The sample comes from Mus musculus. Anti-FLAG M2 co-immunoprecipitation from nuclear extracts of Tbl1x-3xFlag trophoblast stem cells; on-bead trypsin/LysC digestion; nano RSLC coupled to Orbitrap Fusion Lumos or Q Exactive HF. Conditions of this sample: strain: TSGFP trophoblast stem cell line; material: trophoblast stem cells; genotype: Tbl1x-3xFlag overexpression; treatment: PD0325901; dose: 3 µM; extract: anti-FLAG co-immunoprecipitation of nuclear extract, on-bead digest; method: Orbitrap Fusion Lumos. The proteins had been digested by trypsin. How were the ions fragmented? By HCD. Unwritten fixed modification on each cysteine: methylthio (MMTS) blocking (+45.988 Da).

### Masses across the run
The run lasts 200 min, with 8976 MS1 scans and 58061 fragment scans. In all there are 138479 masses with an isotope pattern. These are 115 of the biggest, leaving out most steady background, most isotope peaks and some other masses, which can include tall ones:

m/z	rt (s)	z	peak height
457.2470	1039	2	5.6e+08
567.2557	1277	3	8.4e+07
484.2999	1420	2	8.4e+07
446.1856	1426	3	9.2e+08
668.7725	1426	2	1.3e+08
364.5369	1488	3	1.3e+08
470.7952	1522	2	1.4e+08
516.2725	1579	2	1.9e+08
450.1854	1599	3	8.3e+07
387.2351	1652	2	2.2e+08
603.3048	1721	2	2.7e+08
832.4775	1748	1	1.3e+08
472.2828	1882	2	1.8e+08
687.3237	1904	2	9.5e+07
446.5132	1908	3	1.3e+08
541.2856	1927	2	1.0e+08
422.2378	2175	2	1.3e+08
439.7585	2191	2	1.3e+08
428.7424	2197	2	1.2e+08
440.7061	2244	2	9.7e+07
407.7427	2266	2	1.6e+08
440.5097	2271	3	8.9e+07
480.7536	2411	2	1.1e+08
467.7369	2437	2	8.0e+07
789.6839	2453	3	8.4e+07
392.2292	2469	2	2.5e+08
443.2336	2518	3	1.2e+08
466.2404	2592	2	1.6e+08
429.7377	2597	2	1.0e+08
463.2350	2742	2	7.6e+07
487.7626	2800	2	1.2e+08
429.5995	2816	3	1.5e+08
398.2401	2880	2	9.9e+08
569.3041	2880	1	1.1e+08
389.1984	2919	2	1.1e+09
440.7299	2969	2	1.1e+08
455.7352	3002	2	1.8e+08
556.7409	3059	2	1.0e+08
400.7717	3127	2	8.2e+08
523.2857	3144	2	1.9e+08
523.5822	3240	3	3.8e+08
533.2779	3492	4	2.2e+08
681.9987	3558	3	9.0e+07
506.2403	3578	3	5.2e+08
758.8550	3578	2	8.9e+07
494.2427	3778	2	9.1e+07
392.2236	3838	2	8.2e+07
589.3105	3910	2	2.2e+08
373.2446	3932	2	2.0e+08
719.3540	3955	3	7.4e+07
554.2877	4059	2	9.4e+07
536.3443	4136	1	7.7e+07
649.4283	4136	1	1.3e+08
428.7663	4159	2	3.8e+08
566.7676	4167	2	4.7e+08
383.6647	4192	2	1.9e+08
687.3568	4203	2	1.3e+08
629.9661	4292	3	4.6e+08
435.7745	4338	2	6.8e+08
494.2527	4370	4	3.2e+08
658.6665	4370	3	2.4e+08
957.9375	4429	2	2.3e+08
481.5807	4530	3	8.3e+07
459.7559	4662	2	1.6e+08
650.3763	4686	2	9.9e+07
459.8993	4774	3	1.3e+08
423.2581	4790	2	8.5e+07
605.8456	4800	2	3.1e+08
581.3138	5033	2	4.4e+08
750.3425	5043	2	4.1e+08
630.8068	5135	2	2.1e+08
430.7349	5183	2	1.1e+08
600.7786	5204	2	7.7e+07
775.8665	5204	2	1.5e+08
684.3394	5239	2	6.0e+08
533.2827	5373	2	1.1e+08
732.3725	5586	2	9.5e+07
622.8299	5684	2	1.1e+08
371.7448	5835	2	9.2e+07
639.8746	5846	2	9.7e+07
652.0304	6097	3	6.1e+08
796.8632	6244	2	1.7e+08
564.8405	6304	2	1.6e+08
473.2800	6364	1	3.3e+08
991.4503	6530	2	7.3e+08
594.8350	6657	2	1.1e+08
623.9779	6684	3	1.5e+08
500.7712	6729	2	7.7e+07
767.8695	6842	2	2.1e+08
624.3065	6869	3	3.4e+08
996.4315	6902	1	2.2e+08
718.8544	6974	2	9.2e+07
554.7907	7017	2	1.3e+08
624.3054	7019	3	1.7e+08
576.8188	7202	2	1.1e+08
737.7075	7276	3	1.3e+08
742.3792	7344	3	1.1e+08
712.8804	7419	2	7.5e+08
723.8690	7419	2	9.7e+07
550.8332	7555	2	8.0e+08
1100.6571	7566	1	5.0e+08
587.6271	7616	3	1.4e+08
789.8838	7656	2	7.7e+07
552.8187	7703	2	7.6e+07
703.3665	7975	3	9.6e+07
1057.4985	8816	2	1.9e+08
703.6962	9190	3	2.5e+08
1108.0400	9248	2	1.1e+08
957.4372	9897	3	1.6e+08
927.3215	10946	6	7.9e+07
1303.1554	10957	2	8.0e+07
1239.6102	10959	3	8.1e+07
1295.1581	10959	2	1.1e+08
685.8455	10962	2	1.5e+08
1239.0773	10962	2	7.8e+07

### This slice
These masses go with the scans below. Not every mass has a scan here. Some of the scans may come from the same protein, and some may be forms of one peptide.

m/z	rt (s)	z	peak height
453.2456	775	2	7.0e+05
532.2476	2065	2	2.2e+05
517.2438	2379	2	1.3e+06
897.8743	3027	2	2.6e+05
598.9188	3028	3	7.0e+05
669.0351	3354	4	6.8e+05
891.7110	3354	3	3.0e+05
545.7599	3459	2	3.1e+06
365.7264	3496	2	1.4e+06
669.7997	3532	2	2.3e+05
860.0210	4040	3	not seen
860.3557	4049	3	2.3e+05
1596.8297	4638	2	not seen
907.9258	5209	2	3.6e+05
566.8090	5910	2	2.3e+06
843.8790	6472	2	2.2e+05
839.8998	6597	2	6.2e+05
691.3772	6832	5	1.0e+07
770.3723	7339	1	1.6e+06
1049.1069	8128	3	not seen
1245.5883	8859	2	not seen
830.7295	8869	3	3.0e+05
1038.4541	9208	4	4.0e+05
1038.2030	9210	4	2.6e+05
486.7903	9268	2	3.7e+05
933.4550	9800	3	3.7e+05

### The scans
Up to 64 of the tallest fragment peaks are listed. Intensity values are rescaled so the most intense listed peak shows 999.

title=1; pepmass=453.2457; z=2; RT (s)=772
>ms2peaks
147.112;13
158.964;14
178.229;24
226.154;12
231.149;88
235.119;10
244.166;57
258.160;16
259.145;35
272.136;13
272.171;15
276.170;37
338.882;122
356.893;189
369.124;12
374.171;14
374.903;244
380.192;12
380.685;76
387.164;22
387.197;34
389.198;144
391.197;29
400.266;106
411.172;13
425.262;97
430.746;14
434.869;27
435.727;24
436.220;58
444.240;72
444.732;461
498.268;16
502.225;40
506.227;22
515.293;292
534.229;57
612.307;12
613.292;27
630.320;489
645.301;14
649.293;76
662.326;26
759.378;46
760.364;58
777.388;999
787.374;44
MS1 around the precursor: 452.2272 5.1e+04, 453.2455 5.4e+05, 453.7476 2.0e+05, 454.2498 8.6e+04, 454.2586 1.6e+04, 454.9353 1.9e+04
Annotated peaks: y1 = 147.112, y2 = 244.166, y3 = 400.266, y4 = 515.293, y5 = 630.320, y6 = 777.388, y6^2 = 389.198, b2 = 276.170, b3 = 391.197, b4 = 506.227, b5 = 662.326, b6 = 759.378, b6^2 = 380.192, y2-H2O = 226.154, y4-NH3 = 498.268, y5-H2O = 612.307, y5-NH3 = 613.292, y6-NH3 = 760.364, y6-NH3^2 = 380.685, b2-H2O = 258.160, b2-NH3 = 259.145, b3-NH3 = 374.171, b5-NH3 = 645.301, precursor-H2O^2 = 444.240, precursor-NH3^2 = 444.732, int DR = 272.136, int DDR = 387.164, int FDDR = 534.229
Candidate peptides:
* KFDDRPK, 99%

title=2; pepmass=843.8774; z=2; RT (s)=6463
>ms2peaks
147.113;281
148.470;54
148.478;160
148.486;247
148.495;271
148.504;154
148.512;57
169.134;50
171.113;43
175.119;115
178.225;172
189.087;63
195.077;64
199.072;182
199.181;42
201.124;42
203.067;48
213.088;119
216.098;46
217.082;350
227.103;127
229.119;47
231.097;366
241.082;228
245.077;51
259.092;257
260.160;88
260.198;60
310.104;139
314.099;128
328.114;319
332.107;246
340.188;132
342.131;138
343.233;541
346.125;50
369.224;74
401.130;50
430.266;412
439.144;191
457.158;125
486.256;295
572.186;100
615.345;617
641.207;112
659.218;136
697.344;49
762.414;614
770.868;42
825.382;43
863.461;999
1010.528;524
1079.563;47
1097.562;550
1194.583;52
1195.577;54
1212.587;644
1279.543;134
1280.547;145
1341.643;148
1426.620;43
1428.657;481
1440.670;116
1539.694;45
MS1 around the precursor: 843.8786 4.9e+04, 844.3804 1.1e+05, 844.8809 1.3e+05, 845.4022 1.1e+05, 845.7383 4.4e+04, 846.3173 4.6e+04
Annotated peaks: y1 = 147.113, y3 = 343.233, y4 = 430.266, y6 = 615.345, y7 = 762.414, y8 = 863.461, y9 = 1010.528, y10 = 1097.562, y11 = 1212.587, y13 = 1428.657, b2 = 259.092, b3 = 346.125, y11-H2O = 1194.583, y14-H2O = 1539.694, b2-H2O = 241.082, b3-H2O = 328.114, b4-H2O = 457.158, b5-H2O = 572.186, b6-H2O = 659.218, a2 = 231.097, int ES-CO = 189.087, int ES-H2O = 199.072, int DS = 203.067, int QS = 216.098, int ES = 217.082, int ED = 245.077, int SED-H2O = 314.099, int SED = 332.107, y11-H2O iso1 = 1195.577
Candidate peptides:
* EESEDSFTFGQSPVK, 99%

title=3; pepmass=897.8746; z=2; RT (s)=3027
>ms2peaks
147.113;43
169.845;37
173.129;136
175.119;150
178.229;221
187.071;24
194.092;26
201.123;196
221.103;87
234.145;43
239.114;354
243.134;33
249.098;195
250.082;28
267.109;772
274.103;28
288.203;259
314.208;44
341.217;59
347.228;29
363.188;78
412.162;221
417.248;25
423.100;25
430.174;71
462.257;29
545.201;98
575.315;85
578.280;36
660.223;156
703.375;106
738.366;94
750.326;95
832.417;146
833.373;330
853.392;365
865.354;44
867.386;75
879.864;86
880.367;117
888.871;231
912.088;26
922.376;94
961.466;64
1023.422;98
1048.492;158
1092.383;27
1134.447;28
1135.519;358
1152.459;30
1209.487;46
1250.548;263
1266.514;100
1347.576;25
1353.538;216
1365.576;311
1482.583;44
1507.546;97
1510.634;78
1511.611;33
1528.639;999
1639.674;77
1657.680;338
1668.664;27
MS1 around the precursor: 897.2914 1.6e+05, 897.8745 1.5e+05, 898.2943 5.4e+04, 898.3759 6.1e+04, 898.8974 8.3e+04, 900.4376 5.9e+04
Annotated peaks: y1 = 175.119, y2 = 288.203, y3 = 417.248, y5 = 575.315, y6 = 703.375, y7 = 832.417, y8 = 961.466, y9 = 1048.492, y10 = 1135.519, y11 = 1250.548, y12 = 1365.576, y13 = 1528.639, y14 = 1657.680, b2 = 267.109, b3 = 430.174, b4 = 545.201, b5 = 660.223, b9 = 1092.383, b13 = 1507.546, y12-H2O = 1347.576, y13-H2O = 1510.634, y13-NH3 = 1511.611, y14-H2O = 1639.674, b2-H2O = 249.098, b3-H2O = 412.162, a2 = 239.114, precursor-H2O^2 = 888.871, int EI = 243.134
Candidate peptides:
* HEYDDSSEEQSAEIR, 99%
Probable second peptide in the scan: TVLESGGETGDGDNDTTK/2 at m/z 898.40, with y1 = 147.113, b2 = 201.123, b3 = 314.208, y5 = 578.280, y7 = 750.326, y8 = 865.354, y9 = 922.376, y10 = 1023.422, y11 = 1152.459, y12 = 1209.487, y13 = 1266.514, y14 = 1353.538, y15 = 1482.583

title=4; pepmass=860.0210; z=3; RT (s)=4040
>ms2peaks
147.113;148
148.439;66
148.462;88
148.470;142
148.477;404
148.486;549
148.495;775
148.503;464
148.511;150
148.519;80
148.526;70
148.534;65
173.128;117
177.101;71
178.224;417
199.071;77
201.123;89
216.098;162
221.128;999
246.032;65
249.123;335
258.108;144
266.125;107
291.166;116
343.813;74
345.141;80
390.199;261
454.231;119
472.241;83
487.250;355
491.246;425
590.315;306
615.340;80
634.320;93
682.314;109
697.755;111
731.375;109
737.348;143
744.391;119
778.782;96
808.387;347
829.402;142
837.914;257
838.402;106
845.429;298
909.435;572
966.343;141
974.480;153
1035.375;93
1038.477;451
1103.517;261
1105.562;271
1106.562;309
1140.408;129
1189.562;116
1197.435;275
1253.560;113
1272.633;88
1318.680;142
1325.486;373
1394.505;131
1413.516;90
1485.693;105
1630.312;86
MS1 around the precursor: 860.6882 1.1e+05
Annotated peaks: y1 = 147.113, y3 = 390.199, y4 = 491.246, y5 = 590.315, y6 = 737.348, y7 = 808.387, y8 = 909.435, y9 = 1038.477, y11 = 1253.560, b2 = 249.123, b8 = 966.343, b10 = 1140.408, b11 = 1197.435, b12 = 1325.486, y7-CH4SO = 744.391, y9-CH4SO = 974.480, y11-CH4SO = 1189.562, y12-H2O^2 = 682.314, b9-H2O = 1035.375, b13-H2O = 1394.505, b13-H2O^2 = 697.755, a2 = 221.128, int VT-CO = 173.128, int VT = 201.123, int SQ = 216.098, int QE = 258.108, int QH = 266.125, int SQE = 345.141
Candidate peptides:
* TFCSQHTDSSGQSQETAM[Oxidation]VTNEK, 99%

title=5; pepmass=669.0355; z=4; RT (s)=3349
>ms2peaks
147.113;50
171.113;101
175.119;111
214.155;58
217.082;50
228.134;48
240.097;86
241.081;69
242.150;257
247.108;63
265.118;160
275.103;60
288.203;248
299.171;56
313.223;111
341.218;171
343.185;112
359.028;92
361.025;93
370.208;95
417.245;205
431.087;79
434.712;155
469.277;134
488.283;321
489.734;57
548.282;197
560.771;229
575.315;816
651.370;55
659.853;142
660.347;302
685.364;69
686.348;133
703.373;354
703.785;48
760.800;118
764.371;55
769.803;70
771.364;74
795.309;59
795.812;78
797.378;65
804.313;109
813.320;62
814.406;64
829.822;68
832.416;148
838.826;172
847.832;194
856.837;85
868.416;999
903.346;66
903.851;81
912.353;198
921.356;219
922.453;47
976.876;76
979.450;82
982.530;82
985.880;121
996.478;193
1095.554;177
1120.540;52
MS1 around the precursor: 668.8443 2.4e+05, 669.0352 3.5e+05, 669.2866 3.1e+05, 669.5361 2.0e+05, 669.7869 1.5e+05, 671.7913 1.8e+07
Compared with scan 3, the neutral mass is about 878.38 Da heavier. The peaks in common include that scan's y1, y2, y3, y5, y6 and y7.
Annotated peaks: y1 = 175.119, y2 = 288.203, y3 = 417.245, y4 = 488.283, y5 = 575.315, y6 = 703.373, y7 = 832.416, b13^2 = 769.803, b14^2 = 813.320, b15^2 = 856.837, b16^2 = 921.356, b17^2 = 985.880, y6-H2O = 685.364, y6-NH3 = 686.348, y6-H2O^2 = 343.185, y7-H2O = 814.406, b2-H2O = 275.103, b12-NH3^2 = 703.785, b13-H2O^2 = 760.800, b14-H2O^2 = 804.313, b15-H2O^2 = 847.832, b16-H2O^2 = 912.353, b17-H2O^2 = 976.876, a2 = 265.118, int SE = 217.082
Candidate peptides:
* EYGSQEGKHEYDDSSEEQSAEIR, 90%

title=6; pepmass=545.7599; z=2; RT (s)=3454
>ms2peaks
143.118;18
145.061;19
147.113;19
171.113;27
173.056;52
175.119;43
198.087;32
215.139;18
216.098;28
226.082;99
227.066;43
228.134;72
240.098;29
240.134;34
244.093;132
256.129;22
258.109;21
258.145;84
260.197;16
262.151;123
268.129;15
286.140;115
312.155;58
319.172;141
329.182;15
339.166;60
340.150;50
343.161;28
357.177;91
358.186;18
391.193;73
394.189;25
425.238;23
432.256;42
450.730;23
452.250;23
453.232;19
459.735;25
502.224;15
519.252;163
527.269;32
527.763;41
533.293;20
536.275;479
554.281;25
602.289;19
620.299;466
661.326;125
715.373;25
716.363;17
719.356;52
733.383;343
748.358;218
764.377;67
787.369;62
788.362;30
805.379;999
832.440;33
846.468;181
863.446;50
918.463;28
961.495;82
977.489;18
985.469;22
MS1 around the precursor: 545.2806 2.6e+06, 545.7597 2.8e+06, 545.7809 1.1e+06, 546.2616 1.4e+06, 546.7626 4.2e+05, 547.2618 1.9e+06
Annotated peaks: y1 = 175.119, y2 = 262.151, y3 = 319.172, y4 = 432.256, y6 = 661.326, y7 = 748.358, y8 = 805.379, y9 = 918.463, y9^2 = 459.735, b2 = 173.056, b3 = 286.140, b4 = 343.161, y8-H2O = 787.369, y8-H2O^2 = 394.189, y9-H2O^2 = 450.730, b3-H2O = 268.129, a2 = 145.061, a3 = 258.145, int GL-CO = 143.118, int GL = 171.113, int NI = 228.134
Candidate peptides:
* DGLGSDNIGSR, 99%
Probable second peptide in the scan: QDILTQESR/2 at m/z 545.28, with b2 = 244.093, b3 = 357.177, y3 = 391.193, y4 = 519.252, y5 = 620.299, y6 = 733.383, y7 = 846.468, y8 = 961.495

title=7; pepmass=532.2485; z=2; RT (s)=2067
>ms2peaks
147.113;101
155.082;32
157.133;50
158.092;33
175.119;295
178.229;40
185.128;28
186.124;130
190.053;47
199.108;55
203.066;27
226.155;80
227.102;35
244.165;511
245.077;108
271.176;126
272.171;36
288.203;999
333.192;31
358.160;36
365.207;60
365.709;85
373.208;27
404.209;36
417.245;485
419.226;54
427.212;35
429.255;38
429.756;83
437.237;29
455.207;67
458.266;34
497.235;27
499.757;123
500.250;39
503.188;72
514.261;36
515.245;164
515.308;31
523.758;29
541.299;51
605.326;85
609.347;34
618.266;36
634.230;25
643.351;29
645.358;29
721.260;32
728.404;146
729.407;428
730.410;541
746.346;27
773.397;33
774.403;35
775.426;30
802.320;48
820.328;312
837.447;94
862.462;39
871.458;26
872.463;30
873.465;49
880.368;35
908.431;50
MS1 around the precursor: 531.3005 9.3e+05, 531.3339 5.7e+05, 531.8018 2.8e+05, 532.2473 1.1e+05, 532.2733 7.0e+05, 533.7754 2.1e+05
Annotated peaks: y1 = 147.113, y2 = 244.165, y6 = 746.346, b4 = 455.207, b5 = 618.266, b7 = 820.328, y2-H2O = 226.155, b7-H2O = 802.320, a4 = 427.212
Candidate peptides:
* VSMHYSDPK, 98%

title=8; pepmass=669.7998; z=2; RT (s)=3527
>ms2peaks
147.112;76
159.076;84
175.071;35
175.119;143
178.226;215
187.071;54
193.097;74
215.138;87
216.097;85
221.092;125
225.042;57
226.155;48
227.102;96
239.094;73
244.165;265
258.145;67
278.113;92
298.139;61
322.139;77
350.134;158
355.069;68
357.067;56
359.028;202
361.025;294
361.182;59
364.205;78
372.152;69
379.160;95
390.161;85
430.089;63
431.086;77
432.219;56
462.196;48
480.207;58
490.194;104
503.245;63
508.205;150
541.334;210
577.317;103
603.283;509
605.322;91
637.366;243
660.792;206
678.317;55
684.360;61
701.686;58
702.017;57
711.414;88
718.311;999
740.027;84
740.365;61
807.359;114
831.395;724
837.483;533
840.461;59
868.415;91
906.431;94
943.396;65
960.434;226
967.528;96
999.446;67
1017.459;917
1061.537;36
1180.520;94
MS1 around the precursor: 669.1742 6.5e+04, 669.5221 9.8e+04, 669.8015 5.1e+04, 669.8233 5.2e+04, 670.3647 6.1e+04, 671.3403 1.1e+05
Annotated peaks: y1 = 175.119, y3 = 361.182, y4 = 432.219, y6 = 603.283, y7 = 718.311, y8 = 831.395, y9 = 960.434, y10 = 1017.459, y11 = 1180.520, b2 = 159.076, b3 = 322.139, b4 = 379.160, b5 = 508.205, y10-H2O = 999.446, b5-H2O = 490.194, a5 = 480.207, precursor-H2O^2 = 660.792, int GE = 187.071, int GY-CO = 193.097, int GY = 221.092, int GYG = 278.113, int YGE = 350.134, int NAGE = 372.152
Candidate peptides:
* TGYGEIN[Deamidated]GNAGER, 99%

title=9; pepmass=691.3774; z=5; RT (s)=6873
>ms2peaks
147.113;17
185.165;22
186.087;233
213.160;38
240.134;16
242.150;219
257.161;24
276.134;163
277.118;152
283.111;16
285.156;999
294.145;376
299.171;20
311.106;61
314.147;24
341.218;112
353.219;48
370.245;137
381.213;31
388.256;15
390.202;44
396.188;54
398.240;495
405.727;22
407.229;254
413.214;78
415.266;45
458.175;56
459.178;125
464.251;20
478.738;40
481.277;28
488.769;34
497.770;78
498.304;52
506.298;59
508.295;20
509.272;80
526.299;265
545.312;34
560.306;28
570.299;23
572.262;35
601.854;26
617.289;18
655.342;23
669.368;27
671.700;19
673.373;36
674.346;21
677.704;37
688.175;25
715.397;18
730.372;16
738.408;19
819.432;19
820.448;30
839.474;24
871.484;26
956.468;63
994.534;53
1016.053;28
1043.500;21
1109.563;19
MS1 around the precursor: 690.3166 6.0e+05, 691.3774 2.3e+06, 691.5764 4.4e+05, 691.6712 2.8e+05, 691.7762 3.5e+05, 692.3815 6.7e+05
Annotated peaks: y1 = 147.113, y3 = 388.256, y5 = 560.306, y7^2 = 405.727, y9 = 994.534, y9^2 = 497.770, y10 = 1109.563, y12^2 = 655.342, y16^2 = 819.432, b5 = 570.299, b6 = 669.368, b8 = 839.474, b9^2 = 488.769, b10^2 = 545.312, b11^2 = 601.854, b20^2 = 1016.053, b20^3 = 677.704, b21^3 = 715.397, b24^3 = 820.448, y2-H2O = 257.161, y3-H2O = 370.245
Candidate peptides:
* RTSPQVLGHILKPGTTESGALSLDPSHIGDLQK, 90%

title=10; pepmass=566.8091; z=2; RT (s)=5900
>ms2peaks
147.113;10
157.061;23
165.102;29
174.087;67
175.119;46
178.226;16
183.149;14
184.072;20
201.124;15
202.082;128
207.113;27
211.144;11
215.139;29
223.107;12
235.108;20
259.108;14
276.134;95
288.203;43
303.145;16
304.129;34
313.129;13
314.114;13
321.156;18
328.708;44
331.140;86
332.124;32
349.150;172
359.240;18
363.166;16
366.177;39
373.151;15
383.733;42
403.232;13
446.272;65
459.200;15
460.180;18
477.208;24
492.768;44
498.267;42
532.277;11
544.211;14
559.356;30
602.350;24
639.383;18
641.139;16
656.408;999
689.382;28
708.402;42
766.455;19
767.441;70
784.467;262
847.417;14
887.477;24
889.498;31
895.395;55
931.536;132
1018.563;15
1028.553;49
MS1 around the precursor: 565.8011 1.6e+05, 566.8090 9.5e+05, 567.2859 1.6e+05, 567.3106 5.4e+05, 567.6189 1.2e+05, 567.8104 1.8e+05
Annotated peaks: y1 = 175.119, y2 = 288.203, y3 = 359.240, y4 = 446.272, y5 = 559.356, y6 = 656.408, y6^2 = 328.708, y7 = 784.467, y8 = 931.536, y9 = 1018.563, b2 = 202.082, b3 = 349.150, b4 = 477.208, y6-NH3 = 639.383, y7-H2O = 766.455, y7-NH3 = 767.441, y7-H2O^2 = 383.733, b2-H2O = 184.072, b3-H2O = 331.140, b3-NH3 = 332.124, b4-H2O = 459.200, b4-NH3 = 460.180, a2 = 174.087, a3 = 321.156, int PI-CO = 183.149, int IS = 201.124, int SF-CO = 207.113, int PI = 211.144, int SF = 235.108, int FQ = 276.134, int SFQ = 363.166
Candidate peptides:
* NSFQPISALR, 99%

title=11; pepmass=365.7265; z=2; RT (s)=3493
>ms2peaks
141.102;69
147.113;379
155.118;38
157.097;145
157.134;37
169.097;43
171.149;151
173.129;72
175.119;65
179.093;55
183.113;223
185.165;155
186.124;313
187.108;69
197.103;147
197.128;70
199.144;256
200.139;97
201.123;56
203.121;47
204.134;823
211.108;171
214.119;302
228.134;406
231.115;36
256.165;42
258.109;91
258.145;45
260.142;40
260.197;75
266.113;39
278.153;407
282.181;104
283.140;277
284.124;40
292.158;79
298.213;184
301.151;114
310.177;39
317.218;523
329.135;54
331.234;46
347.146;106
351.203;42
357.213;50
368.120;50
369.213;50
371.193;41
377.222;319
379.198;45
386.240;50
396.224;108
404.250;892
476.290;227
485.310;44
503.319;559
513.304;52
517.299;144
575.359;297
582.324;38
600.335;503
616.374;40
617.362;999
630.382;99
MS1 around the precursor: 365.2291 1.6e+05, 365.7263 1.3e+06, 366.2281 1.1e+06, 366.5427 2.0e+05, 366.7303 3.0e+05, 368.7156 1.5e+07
Annotated peaks: y1 = 147.113, y2 = 204.134, y3 = 317.218, y4 = 404.250, y5 = 503.319, y6 = 617.362, b2 = 228.134, y2-H2O = 186.124, y2-NH3 = 187.108, y4-H2O = 386.240, y5-H2O = 485.310, y6-NH3 = 600.335, b2-NH3 = 211.108, b3-NH3 = 310.177, b4-H2O = 396.224, a2 = 200.139, precursor-NH3^2 = 357.213, int SL-CO = 173.129, int SL-H2O = 183.113, int SL = 201.123, int NV = 214.119, int SLG = 258.145, int NVS-H2O = 283.140, int NVS = 301.151
Candidate peptides:
* INVSLGK, 99%

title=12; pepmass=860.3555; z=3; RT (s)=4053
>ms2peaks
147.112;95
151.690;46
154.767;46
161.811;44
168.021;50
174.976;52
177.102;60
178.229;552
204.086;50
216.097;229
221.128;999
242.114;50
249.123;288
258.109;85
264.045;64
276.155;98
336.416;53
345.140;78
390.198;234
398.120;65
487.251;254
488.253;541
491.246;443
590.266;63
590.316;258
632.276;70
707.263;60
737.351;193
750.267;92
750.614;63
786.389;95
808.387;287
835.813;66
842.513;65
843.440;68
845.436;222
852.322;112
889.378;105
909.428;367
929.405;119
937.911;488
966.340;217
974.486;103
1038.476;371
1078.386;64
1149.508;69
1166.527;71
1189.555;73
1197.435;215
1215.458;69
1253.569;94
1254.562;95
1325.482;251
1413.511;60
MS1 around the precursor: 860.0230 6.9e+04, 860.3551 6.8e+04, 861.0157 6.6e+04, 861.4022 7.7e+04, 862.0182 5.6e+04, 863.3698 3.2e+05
Annotated peaks: y1 = 147.112, y2 = 276.155, y3 = 390.198, y4 = 491.246, y5 = 590.316, y6 = 737.351, y7 = 808.387, y8 = 909.428, y9 = 1038.476, y10 = 1166.527, y11 = 1253.569, b2 = 249.123, b3 = 398.120, b6 = 750.267, b8 = 966.340, b11 = 1197.435, b12 = 1325.482, y8-CH4SO = 845.436, y10-NH3 = 1149.508, a2 = 221.128, int SQ = 216.097, int QE = 258.109, int SQE = 345.140, y11 iso1 = 1254.562
Candidate peptides:
* TFCSQHTDSSGQSQETAM[Oxidation]VTNEK selected as M+1, 99%

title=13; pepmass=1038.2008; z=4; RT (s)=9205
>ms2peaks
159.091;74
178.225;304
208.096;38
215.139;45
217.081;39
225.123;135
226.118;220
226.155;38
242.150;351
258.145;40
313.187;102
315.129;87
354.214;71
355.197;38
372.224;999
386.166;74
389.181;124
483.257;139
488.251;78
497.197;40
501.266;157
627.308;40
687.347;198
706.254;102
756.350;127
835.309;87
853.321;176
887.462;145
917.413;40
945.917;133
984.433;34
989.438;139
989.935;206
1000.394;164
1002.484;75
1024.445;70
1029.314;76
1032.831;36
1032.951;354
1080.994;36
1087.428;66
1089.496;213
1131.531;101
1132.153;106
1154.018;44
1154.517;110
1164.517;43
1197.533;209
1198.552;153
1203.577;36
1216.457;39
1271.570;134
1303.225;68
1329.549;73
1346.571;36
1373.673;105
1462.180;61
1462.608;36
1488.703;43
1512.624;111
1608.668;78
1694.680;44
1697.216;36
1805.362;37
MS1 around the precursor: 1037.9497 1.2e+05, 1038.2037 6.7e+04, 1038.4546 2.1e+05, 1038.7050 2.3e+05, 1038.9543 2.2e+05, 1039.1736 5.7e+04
Annotated peaks: y3 = 372.224, y4 = 501.266, y5 = 687.347, y7 = 887.462, y8 = 1002.484, y9 = 1131.531, y11 = 1373.673, y12 = 1488.703, y15^2 = 917.413, y16^2 = 945.917, y17^2 = 989.438, y18^2 = 1032.951, y19^2 = 1089.496, y20^2 = 1154.018, y21^2 = 1197.533, y25^2 = 1462.608, y29^2 = 1697.216, y34^3 = 1303.225, b2 = 242.150, b3 = 313.187, b6 = 627.308, b7 = 756.350, b14 = 1608.668, y2-NH3 = 258.145, y3-H2O = 354.214, y3-NH3 = 355.197, y4-H2O = 483.257, y18-NH3^2 = 1024.445, b2-NH3 = 225.123, int SE = 217.081, int PQ = 226.118, int PK = 226.155, int AEN = 315.129, int AENA = 386.166, int PKDECS = 706.254, imm W = 159.091, y17^2 iso1 = 989.935, y20^2 iso1 = 1154.517
Candidate peptides:
* IQAENAEPKDECSFFSELSSGSEEDNKEDSIWEPQK selected as M+1, 99%

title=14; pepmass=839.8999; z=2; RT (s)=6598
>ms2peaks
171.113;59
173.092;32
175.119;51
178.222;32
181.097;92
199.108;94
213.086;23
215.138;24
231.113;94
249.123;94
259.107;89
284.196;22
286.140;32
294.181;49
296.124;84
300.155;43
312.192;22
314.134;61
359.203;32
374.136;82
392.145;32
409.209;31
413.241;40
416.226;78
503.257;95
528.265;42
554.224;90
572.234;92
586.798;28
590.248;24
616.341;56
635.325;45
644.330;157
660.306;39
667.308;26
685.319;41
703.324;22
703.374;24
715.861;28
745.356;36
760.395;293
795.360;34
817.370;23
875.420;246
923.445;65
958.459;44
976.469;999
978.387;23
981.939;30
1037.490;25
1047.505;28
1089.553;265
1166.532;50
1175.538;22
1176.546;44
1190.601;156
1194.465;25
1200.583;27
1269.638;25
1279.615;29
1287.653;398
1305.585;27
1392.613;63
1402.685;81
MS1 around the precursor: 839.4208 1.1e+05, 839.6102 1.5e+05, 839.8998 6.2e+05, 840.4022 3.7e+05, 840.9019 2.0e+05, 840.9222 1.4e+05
Annotated peaks: y1 = 175.119, y3 = 359.203, y4 = 416.226, y5 = 503.257, y6 = 616.341, y7 = 703.374, y8 = 760.395, y9 = 875.420, y10 = 976.469, y11 = 1089.553, y12 = 1190.601, y13 = 1287.653, y13^2 = 644.330, y14 = 1402.685, b3 = 392.145, b5 = 590.248, b6 = 703.324, b11 = 1176.546, y10-H2O = 958.459, y12-H2O^2 = 586.798, y13-H2O = 1269.638, y13-H2O^2 = 635.325, b2-H2O = 259.107, b3-H2O = 374.136, b5-H2O = 572.234, b6-H2O = 685.319, a2 = 249.123, int PT-CO = 171.113, int PT-H2O = 181.097, int PT = 199.108, int DP = 213.086, int TI = 215.138, int PTI-H2O = 294.181, int DPT-H2O = 296.124, int PTI = 312.192, int DPT = 314.134, int PTIT = 413.241, int PTITD = 528.265
Candidate peptides:
* EFDPTITDGSLSGPSR, 99%

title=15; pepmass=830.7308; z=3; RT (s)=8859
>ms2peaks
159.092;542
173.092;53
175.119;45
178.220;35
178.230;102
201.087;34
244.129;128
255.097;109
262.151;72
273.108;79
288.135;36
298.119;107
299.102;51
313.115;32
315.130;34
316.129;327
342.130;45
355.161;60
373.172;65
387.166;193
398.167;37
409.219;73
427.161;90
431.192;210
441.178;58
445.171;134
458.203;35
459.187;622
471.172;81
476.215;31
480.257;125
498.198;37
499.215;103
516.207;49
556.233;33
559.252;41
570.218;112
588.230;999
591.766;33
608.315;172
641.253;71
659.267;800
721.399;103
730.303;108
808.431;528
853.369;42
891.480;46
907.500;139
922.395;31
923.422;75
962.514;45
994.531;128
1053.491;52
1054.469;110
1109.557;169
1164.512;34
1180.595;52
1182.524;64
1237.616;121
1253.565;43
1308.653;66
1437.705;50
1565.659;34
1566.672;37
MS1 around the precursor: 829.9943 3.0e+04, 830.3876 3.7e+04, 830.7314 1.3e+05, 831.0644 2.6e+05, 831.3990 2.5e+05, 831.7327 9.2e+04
Annotated peaks: y1 = 175.119, y2 = 262.151, y3 = 409.219, y4 = 480.257, y5 = 608.315, y6 = 721.399, y7 = 808.431, y8 = 907.500, y9 = 994.531, y10 = 1109.557, y11 = 1180.595, y12 = 1237.616, y13 = 1308.653, y14 = 1437.705, b5 = 398.167, b6 = 499.215, b7 = 556.233, b10 = 853.369, b12 = 1053.491, b13 = 1182.524, b14 = 1253.565, b11-H2O = 922.395, b13-H2O = 1164.512, b18-H2O = 1565.659, int AGAD = 315.130, int GPEA = 355.161, int ADSV = 373.172, b18-H2O iso1 = 1566.672
Candidate peptides:
* GDPAGTGPEASLEAGADSVSLQAFSR, 99%

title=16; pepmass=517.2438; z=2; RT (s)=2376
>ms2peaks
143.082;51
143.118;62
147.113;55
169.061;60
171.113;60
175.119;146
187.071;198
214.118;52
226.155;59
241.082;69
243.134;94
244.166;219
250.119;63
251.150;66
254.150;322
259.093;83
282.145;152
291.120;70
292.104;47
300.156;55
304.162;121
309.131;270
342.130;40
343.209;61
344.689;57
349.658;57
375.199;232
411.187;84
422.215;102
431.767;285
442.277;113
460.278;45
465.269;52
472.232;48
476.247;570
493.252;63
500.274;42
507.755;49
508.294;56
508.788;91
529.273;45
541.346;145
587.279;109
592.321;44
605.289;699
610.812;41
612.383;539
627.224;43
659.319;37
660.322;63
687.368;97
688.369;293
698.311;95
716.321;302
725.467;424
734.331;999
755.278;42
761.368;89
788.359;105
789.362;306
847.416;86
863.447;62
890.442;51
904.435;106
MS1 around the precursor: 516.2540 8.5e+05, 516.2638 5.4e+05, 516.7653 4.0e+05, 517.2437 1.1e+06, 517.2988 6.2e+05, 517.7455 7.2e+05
Annotated peaks: y1 = 175.119, y2 = 304.162, y3 = 375.199, y4 = 476.247, y5 = 605.289, y6 = 734.331, y7 = 847.416, y8 = 904.435, b2 = 187.071, b3 = 300.156, y5-H2O = 587.279, y6-H2O = 716.321, b2-H2O = 169.061, b3-H2O = 282.145, b4-H2O = 411.187, int GI-CO = 143.118, int GI = 171.113, int EE-H2O = 241.082, int IE = 243.134, int EE = 259.093
Candidate peptides:
* EGIEETAER, 99%
Probable second peptide in the scan: NGHLAVVAPR/2 at m/z 517.30, with b3 = 309.131, y3 = 343.209, b4 = 422.215, y4 = 442.277, b5 = 493.252, y5 = 541.346, b6 = 592.321, y6 = 612.383, y7 = 725.467

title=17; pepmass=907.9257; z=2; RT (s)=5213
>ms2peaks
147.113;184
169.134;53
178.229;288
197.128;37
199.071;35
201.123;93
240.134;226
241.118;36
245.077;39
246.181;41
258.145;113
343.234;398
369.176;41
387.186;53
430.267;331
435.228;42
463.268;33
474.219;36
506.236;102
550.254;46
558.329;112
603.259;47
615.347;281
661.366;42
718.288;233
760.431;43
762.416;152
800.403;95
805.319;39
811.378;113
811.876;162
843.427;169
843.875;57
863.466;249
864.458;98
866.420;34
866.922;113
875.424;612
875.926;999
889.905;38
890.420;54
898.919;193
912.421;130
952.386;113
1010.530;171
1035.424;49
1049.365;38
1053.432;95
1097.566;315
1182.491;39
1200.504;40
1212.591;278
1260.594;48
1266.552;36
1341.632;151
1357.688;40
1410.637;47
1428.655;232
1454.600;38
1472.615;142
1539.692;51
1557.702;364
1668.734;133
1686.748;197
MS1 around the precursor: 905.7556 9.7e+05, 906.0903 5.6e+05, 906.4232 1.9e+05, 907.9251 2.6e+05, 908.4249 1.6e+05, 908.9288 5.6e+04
Relative to scan 2, the neutral mass is about 128.10 Da heavier. Shared peaks include scan 2's y4, y6, y7, y8, y9, y10, y11 and y13. Shifted by that mass: scan 2's b2 to 387.186 (b3 here), b3 to 474.219 (b4 here).
Annotated peaks: y1 = 147.113, y2 = 246.181, y3 = 343.234, y4 = 430.267, y5 = 558.329, y6 = 615.347, y7 = 762.416, y8 = 863.466, y9 = 1010.530, y10 = 1097.566, y11 = 1212.591, y12 = 1341.632, y13 = 1428.655, y14 = 1557.702, y15 = 1686.748, y15^2 = 843.875, b2 = 258.145, b3 = 387.186, b4 = 474.219, b5 = 603.259, b6 = 718.288, b7 = 805.319, b8 = 952.386, b9 = 1053.432, b10 = 1200.504, b13 = 1472.615, b15 = 1668.734, y13-H2O = 1410.637, y14-H2O = 1539.692, b2-H2O = 240.134, b2-NH3 = 241.118, b3-H2O = 369.176, b9-H2O = 1035.424, b10-H2O = 1182.491, b13-H2O = 1454.600, precursor-H2O^2 = 898.919, int PV-CO = 169.134, int PV = 197.128, int ED = 245.077
Candidate peptides:
* KEESEDSFTFGQSPVK, 99%

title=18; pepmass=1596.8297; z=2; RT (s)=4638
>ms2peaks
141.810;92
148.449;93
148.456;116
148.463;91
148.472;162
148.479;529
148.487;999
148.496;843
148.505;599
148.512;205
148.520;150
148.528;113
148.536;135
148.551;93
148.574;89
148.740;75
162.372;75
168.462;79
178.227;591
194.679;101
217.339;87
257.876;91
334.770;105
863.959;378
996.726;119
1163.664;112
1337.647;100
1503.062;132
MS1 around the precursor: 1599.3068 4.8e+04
Annotated peaks: no ion series assigned
Candidate peptides: none found

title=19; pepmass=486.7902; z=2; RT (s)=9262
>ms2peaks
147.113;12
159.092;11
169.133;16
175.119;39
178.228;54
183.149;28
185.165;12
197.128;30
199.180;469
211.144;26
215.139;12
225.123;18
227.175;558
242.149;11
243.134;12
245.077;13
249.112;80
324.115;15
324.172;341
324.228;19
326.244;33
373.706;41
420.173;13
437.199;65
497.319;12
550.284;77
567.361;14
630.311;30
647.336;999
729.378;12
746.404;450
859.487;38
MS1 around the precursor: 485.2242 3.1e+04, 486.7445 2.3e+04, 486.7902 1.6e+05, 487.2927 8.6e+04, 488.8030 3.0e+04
Annotated peaks: y1 = 175.119, y2 = 324.115, y3 = 437.199, y4 = 550.284, y5 = 647.336, y5^2 = 324.172, y6 = 746.404, y6^2 = 373.706, y7 = 859.487, b2 = 227.175, b3 = 326.244, y3-NH3 = 420.173, y5-NH3 = 630.311, y6-NH3 = 729.378, a2 = 199.180, int VP-CO = 169.133, int PL-CO = 183.149, int VP = 197.128, int PL = 211.144, int PLL = 324.228
Candidate peptides:
* LIVPLLCR, 99%

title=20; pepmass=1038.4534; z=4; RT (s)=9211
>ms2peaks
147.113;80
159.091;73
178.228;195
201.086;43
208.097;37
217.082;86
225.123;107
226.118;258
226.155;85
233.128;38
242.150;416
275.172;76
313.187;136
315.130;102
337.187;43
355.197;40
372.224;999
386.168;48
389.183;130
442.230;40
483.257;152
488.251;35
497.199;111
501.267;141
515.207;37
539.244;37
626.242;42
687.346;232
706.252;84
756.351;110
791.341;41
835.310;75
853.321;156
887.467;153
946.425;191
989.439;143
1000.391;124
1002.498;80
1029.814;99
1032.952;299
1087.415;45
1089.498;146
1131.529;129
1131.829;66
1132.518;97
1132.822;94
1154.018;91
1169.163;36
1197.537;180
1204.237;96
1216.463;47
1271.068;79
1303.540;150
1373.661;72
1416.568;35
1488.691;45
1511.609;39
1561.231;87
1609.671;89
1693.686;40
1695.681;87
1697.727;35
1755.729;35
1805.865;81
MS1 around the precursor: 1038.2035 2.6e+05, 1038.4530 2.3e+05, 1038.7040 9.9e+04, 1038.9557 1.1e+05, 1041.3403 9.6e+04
Annotated peaks: y1 = 147.113, y2 = 275.172, y3 = 372.224, y4 = 501.267, y5 = 687.346, y7 = 887.467, y8 = 1002.498, y9 = 1131.529, y11 = 1373.661, y12 = 1488.691, y17^2 = 989.439, y18^2 = 1032.952, y19^2 = 1089.498, y20^2 = 1154.018, y21^2 = 1197.537, y22^2 = 1271.068, y29^3 = 1131.829, b2 = 242.150, b3 = 313.187, b4 = 442.230, b7 = 756.351, b15 = 1755.729, y3-NH3 = 355.197, y4-H2O = 483.257, b2-NH3 = 225.123, b5-NH3 = 539.244, int AE = 201.086, int SE = 217.082, int PQ = 226.118, int PK = 226.155, int AEN = 315.130, int AENA = 386.168, int PKDECS = 706.252, imm W = 159.091
Candidate peptides:
* IQAENAEPKDECSFFSELSSGSEEDNKEDSIWEPQK selected as M+2, 99%

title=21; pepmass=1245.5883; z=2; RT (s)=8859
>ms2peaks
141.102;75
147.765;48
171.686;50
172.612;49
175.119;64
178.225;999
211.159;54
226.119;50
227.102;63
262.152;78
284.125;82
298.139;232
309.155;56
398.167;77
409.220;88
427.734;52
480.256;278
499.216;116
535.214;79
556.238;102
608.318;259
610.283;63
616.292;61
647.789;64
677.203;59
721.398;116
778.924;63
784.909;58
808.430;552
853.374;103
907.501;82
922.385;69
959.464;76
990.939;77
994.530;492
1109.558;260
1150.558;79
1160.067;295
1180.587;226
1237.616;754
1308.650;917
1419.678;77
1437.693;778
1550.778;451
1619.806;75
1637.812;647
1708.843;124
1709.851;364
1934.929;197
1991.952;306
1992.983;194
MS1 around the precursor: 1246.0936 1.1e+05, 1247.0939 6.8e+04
Same neutral mass as scan 15, at another charge and at about the same time. The peaks in common include scan 15's y7, y8, y9, y10, y11, y12, y13 and y14.
Annotated peaks: y1 = 175.119, y2 = 262.152, y3 = 409.220, y4 = 480.256, y5 = 608.318, y6 = 721.398, y7 = 808.430, y8 = 907.501, y9 = 994.530, y10 = 1109.558, y11 = 1180.587, y12 = 1237.616, y13 = 1308.650, y14 = 1437.693, y15 = 1550.778, y16 = 1637.812, y17 = 1708.843, y19 = 1934.929, y20 = 1991.952, b5 = 398.167, b6 = 499.216, b7 = 556.238, b10 = 853.374, y14-H2O = 1419.678, y16-H2O = 1619.806, y19-NH3^2 = 959.464, y24-H2O^2 = 1150.558, b11-H2O = 922.385, int PAG = 226.119, int PE = 227.102, int DPA = 284.125, int PEA = 298.139
Candidate peptides:
* GDPAGTGPEASLEAGADSVSLQAFSR, 99%

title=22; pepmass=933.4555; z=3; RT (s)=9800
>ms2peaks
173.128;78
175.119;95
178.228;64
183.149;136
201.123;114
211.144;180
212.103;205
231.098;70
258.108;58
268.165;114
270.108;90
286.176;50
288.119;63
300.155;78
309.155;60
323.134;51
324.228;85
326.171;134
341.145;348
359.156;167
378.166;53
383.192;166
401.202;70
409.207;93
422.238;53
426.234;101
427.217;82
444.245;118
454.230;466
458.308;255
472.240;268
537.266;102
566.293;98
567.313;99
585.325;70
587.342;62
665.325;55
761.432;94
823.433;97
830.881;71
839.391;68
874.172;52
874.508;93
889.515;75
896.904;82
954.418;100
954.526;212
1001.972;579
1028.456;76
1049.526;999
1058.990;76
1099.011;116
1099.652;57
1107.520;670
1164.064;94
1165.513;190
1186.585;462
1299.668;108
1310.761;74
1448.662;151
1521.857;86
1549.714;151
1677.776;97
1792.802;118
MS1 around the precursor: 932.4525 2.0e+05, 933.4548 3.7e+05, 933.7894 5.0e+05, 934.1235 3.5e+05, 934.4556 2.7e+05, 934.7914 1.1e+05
Annotated peaks: y1 = 175.119, y4 = 458.308, y7 = 823.433, y9 = 1049.526, y10 = 1186.585, y11 = 1299.668, y12 = 1448.662, y13 = 1549.714, y14 = 1677.776, y14^2 = 839.391, y15 = 1792.802, y15^2 = 896.904, y17^2 = 1001.972, y18^2 = 1058.990, y19^2 = 1107.520, y20^2 = 1164.064, b3 = 258.108, b4 = 359.156, b5 = 472.240, b6 = 585.325, y14-NH3^2 = 830.881, y19-NH3^2 = 1099.011, b4-H2O = 341.145, b5-H2O = 454.230, b6-H2O = 567.313, a5 = 444.245, int IP-CO = 183.149, int IP = 211.144, int PN = 212.103, int ATL-H2O = 268.165, int DAT-H2O = 270.108, int ATL = 286.176, int DAT = 288.119, int DIA = 300.155, int PNP = 309.155, int LIP = 324.228, int PLD = 326.171, int DATL = 401.202, int IPNP = 422.238, int PNPLD = 537.266, int PNPLDQ = 665.325
Candidate peptides:
* ADATLIPNPLDQTCIHPESYDIAVR, 99%

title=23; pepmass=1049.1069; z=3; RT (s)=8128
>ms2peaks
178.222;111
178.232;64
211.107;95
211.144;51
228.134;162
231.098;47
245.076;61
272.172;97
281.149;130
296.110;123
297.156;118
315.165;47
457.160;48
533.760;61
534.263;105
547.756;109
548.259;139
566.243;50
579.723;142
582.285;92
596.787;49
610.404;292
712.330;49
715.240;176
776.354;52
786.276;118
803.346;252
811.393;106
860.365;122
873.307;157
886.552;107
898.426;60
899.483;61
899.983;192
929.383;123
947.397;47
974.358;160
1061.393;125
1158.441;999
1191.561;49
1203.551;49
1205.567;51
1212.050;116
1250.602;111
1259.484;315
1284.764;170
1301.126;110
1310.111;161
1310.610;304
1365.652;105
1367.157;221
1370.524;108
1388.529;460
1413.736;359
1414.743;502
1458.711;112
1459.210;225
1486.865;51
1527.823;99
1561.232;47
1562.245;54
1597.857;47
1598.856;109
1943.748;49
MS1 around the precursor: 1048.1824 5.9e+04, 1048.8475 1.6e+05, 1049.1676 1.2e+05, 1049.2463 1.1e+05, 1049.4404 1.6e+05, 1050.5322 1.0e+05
Annotated peaks: y2 = 296.110, y5 = 566.243, y6 = 715.240, y7 = 786.276, y8 = 873.307, y9 = 974.358, y10 = 1061.393, y11 = 1158.441, y11^2 = 579.723, y12 = 1259.484, y13 = 1388.529, b8 = 860.365, b9 = 947.397, y13-H2O = 1370.524, b9-H2O = 929.383
Candidate peptides:
* VDEETSQASPLEGGGSNVETPSTSACGNVCK, 90%

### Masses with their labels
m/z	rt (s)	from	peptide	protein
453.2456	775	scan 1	KFDDRPK	Nufip2
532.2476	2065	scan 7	VSMHYSDPK	Rbm10
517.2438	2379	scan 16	EGIEETAER	Srbd1
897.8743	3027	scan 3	HEYDDSSEEQSAEIR	a variant or close relative of Rbm10
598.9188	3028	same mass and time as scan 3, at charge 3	HEYDDSSEEQSAEIR	a variant or close relative of Rbm10
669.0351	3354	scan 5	EYGSQEGKHEYDDSSEEQSAEIR	a variant or close relative of Rbm10
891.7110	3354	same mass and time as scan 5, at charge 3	EYGSQEGKHEYDDSSEEQSAEIR	a variant or close relative of Rbm10
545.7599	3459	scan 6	DGLGSDNIGSR	Rbm10
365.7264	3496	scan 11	INVSLGK	Srbd1
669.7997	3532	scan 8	TGYGEIN[Deamidated]GNAGER	Nufip2
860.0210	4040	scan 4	TFCSQHTDSSGQSQETAM[Oxidation]VTNEK	a variant or close relative of Srbd1
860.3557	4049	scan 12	TFCSQHTDSSGQSQETAM[Oxidation]VTNEK selected as M+1	a variant or close relative of Srbd1
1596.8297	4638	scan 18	unassigned	-
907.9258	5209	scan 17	KEESEDSFTFGQSPVK	Srbd1
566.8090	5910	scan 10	NSFQPISALR	Rbm10
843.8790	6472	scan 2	EESEDSFTFGQSPVK	Srbd1
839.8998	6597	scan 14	EFDPTITDGSLSGPSR	Cald1
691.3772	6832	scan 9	RTSPQVLGHILKPGTTESGALSLDPSHIGDLQK	Nufip2
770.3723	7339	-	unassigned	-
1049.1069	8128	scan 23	VDEETSQASPLEGGGSNVETPSTSACGNVCK	Srbd1
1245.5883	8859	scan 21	GDPAGTGPEASLEAGADSVSLQAFSR	Rbm10
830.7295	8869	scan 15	GDPAGTGPEASLEAGADSVSLQAFSR	Rbm10
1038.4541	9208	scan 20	IQAENAEPKDECSFFSELSSGSEEDNKEDSIWEPQK selected as M+2	Srbd1
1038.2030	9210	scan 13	IQAENAEPKDECSFFSELSSGSEEDNKEDSIWEPQK selected as M+1	Srbd1
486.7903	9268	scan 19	LIVPLLCR	Srbd1
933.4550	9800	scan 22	ADATLIPNPLDQTCIHPESYDIAVR	Srbd1

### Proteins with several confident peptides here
- Scans 1, 8 and 9: 3 peptides of FMR1-interacting protein NUFIP2 (Nufip2, Q5F2E7). These scans cover residues 93-105, 314-320 and 568-600 of its 692 residues.
- Scans 2, 4, 11, 12, 13, 16, 17, 19, 20, 22 and 23: 9 peptides of S1 RNA-binding domain-containing protein 1 (Srbd1, Q497V5) or of its close relatives.
- Scans 3, 5, 6, 7, 10, 15 and 21: 6 peptides of RNA-binding protein 10 (Rbm10, Q99KG3) or of its close relatives.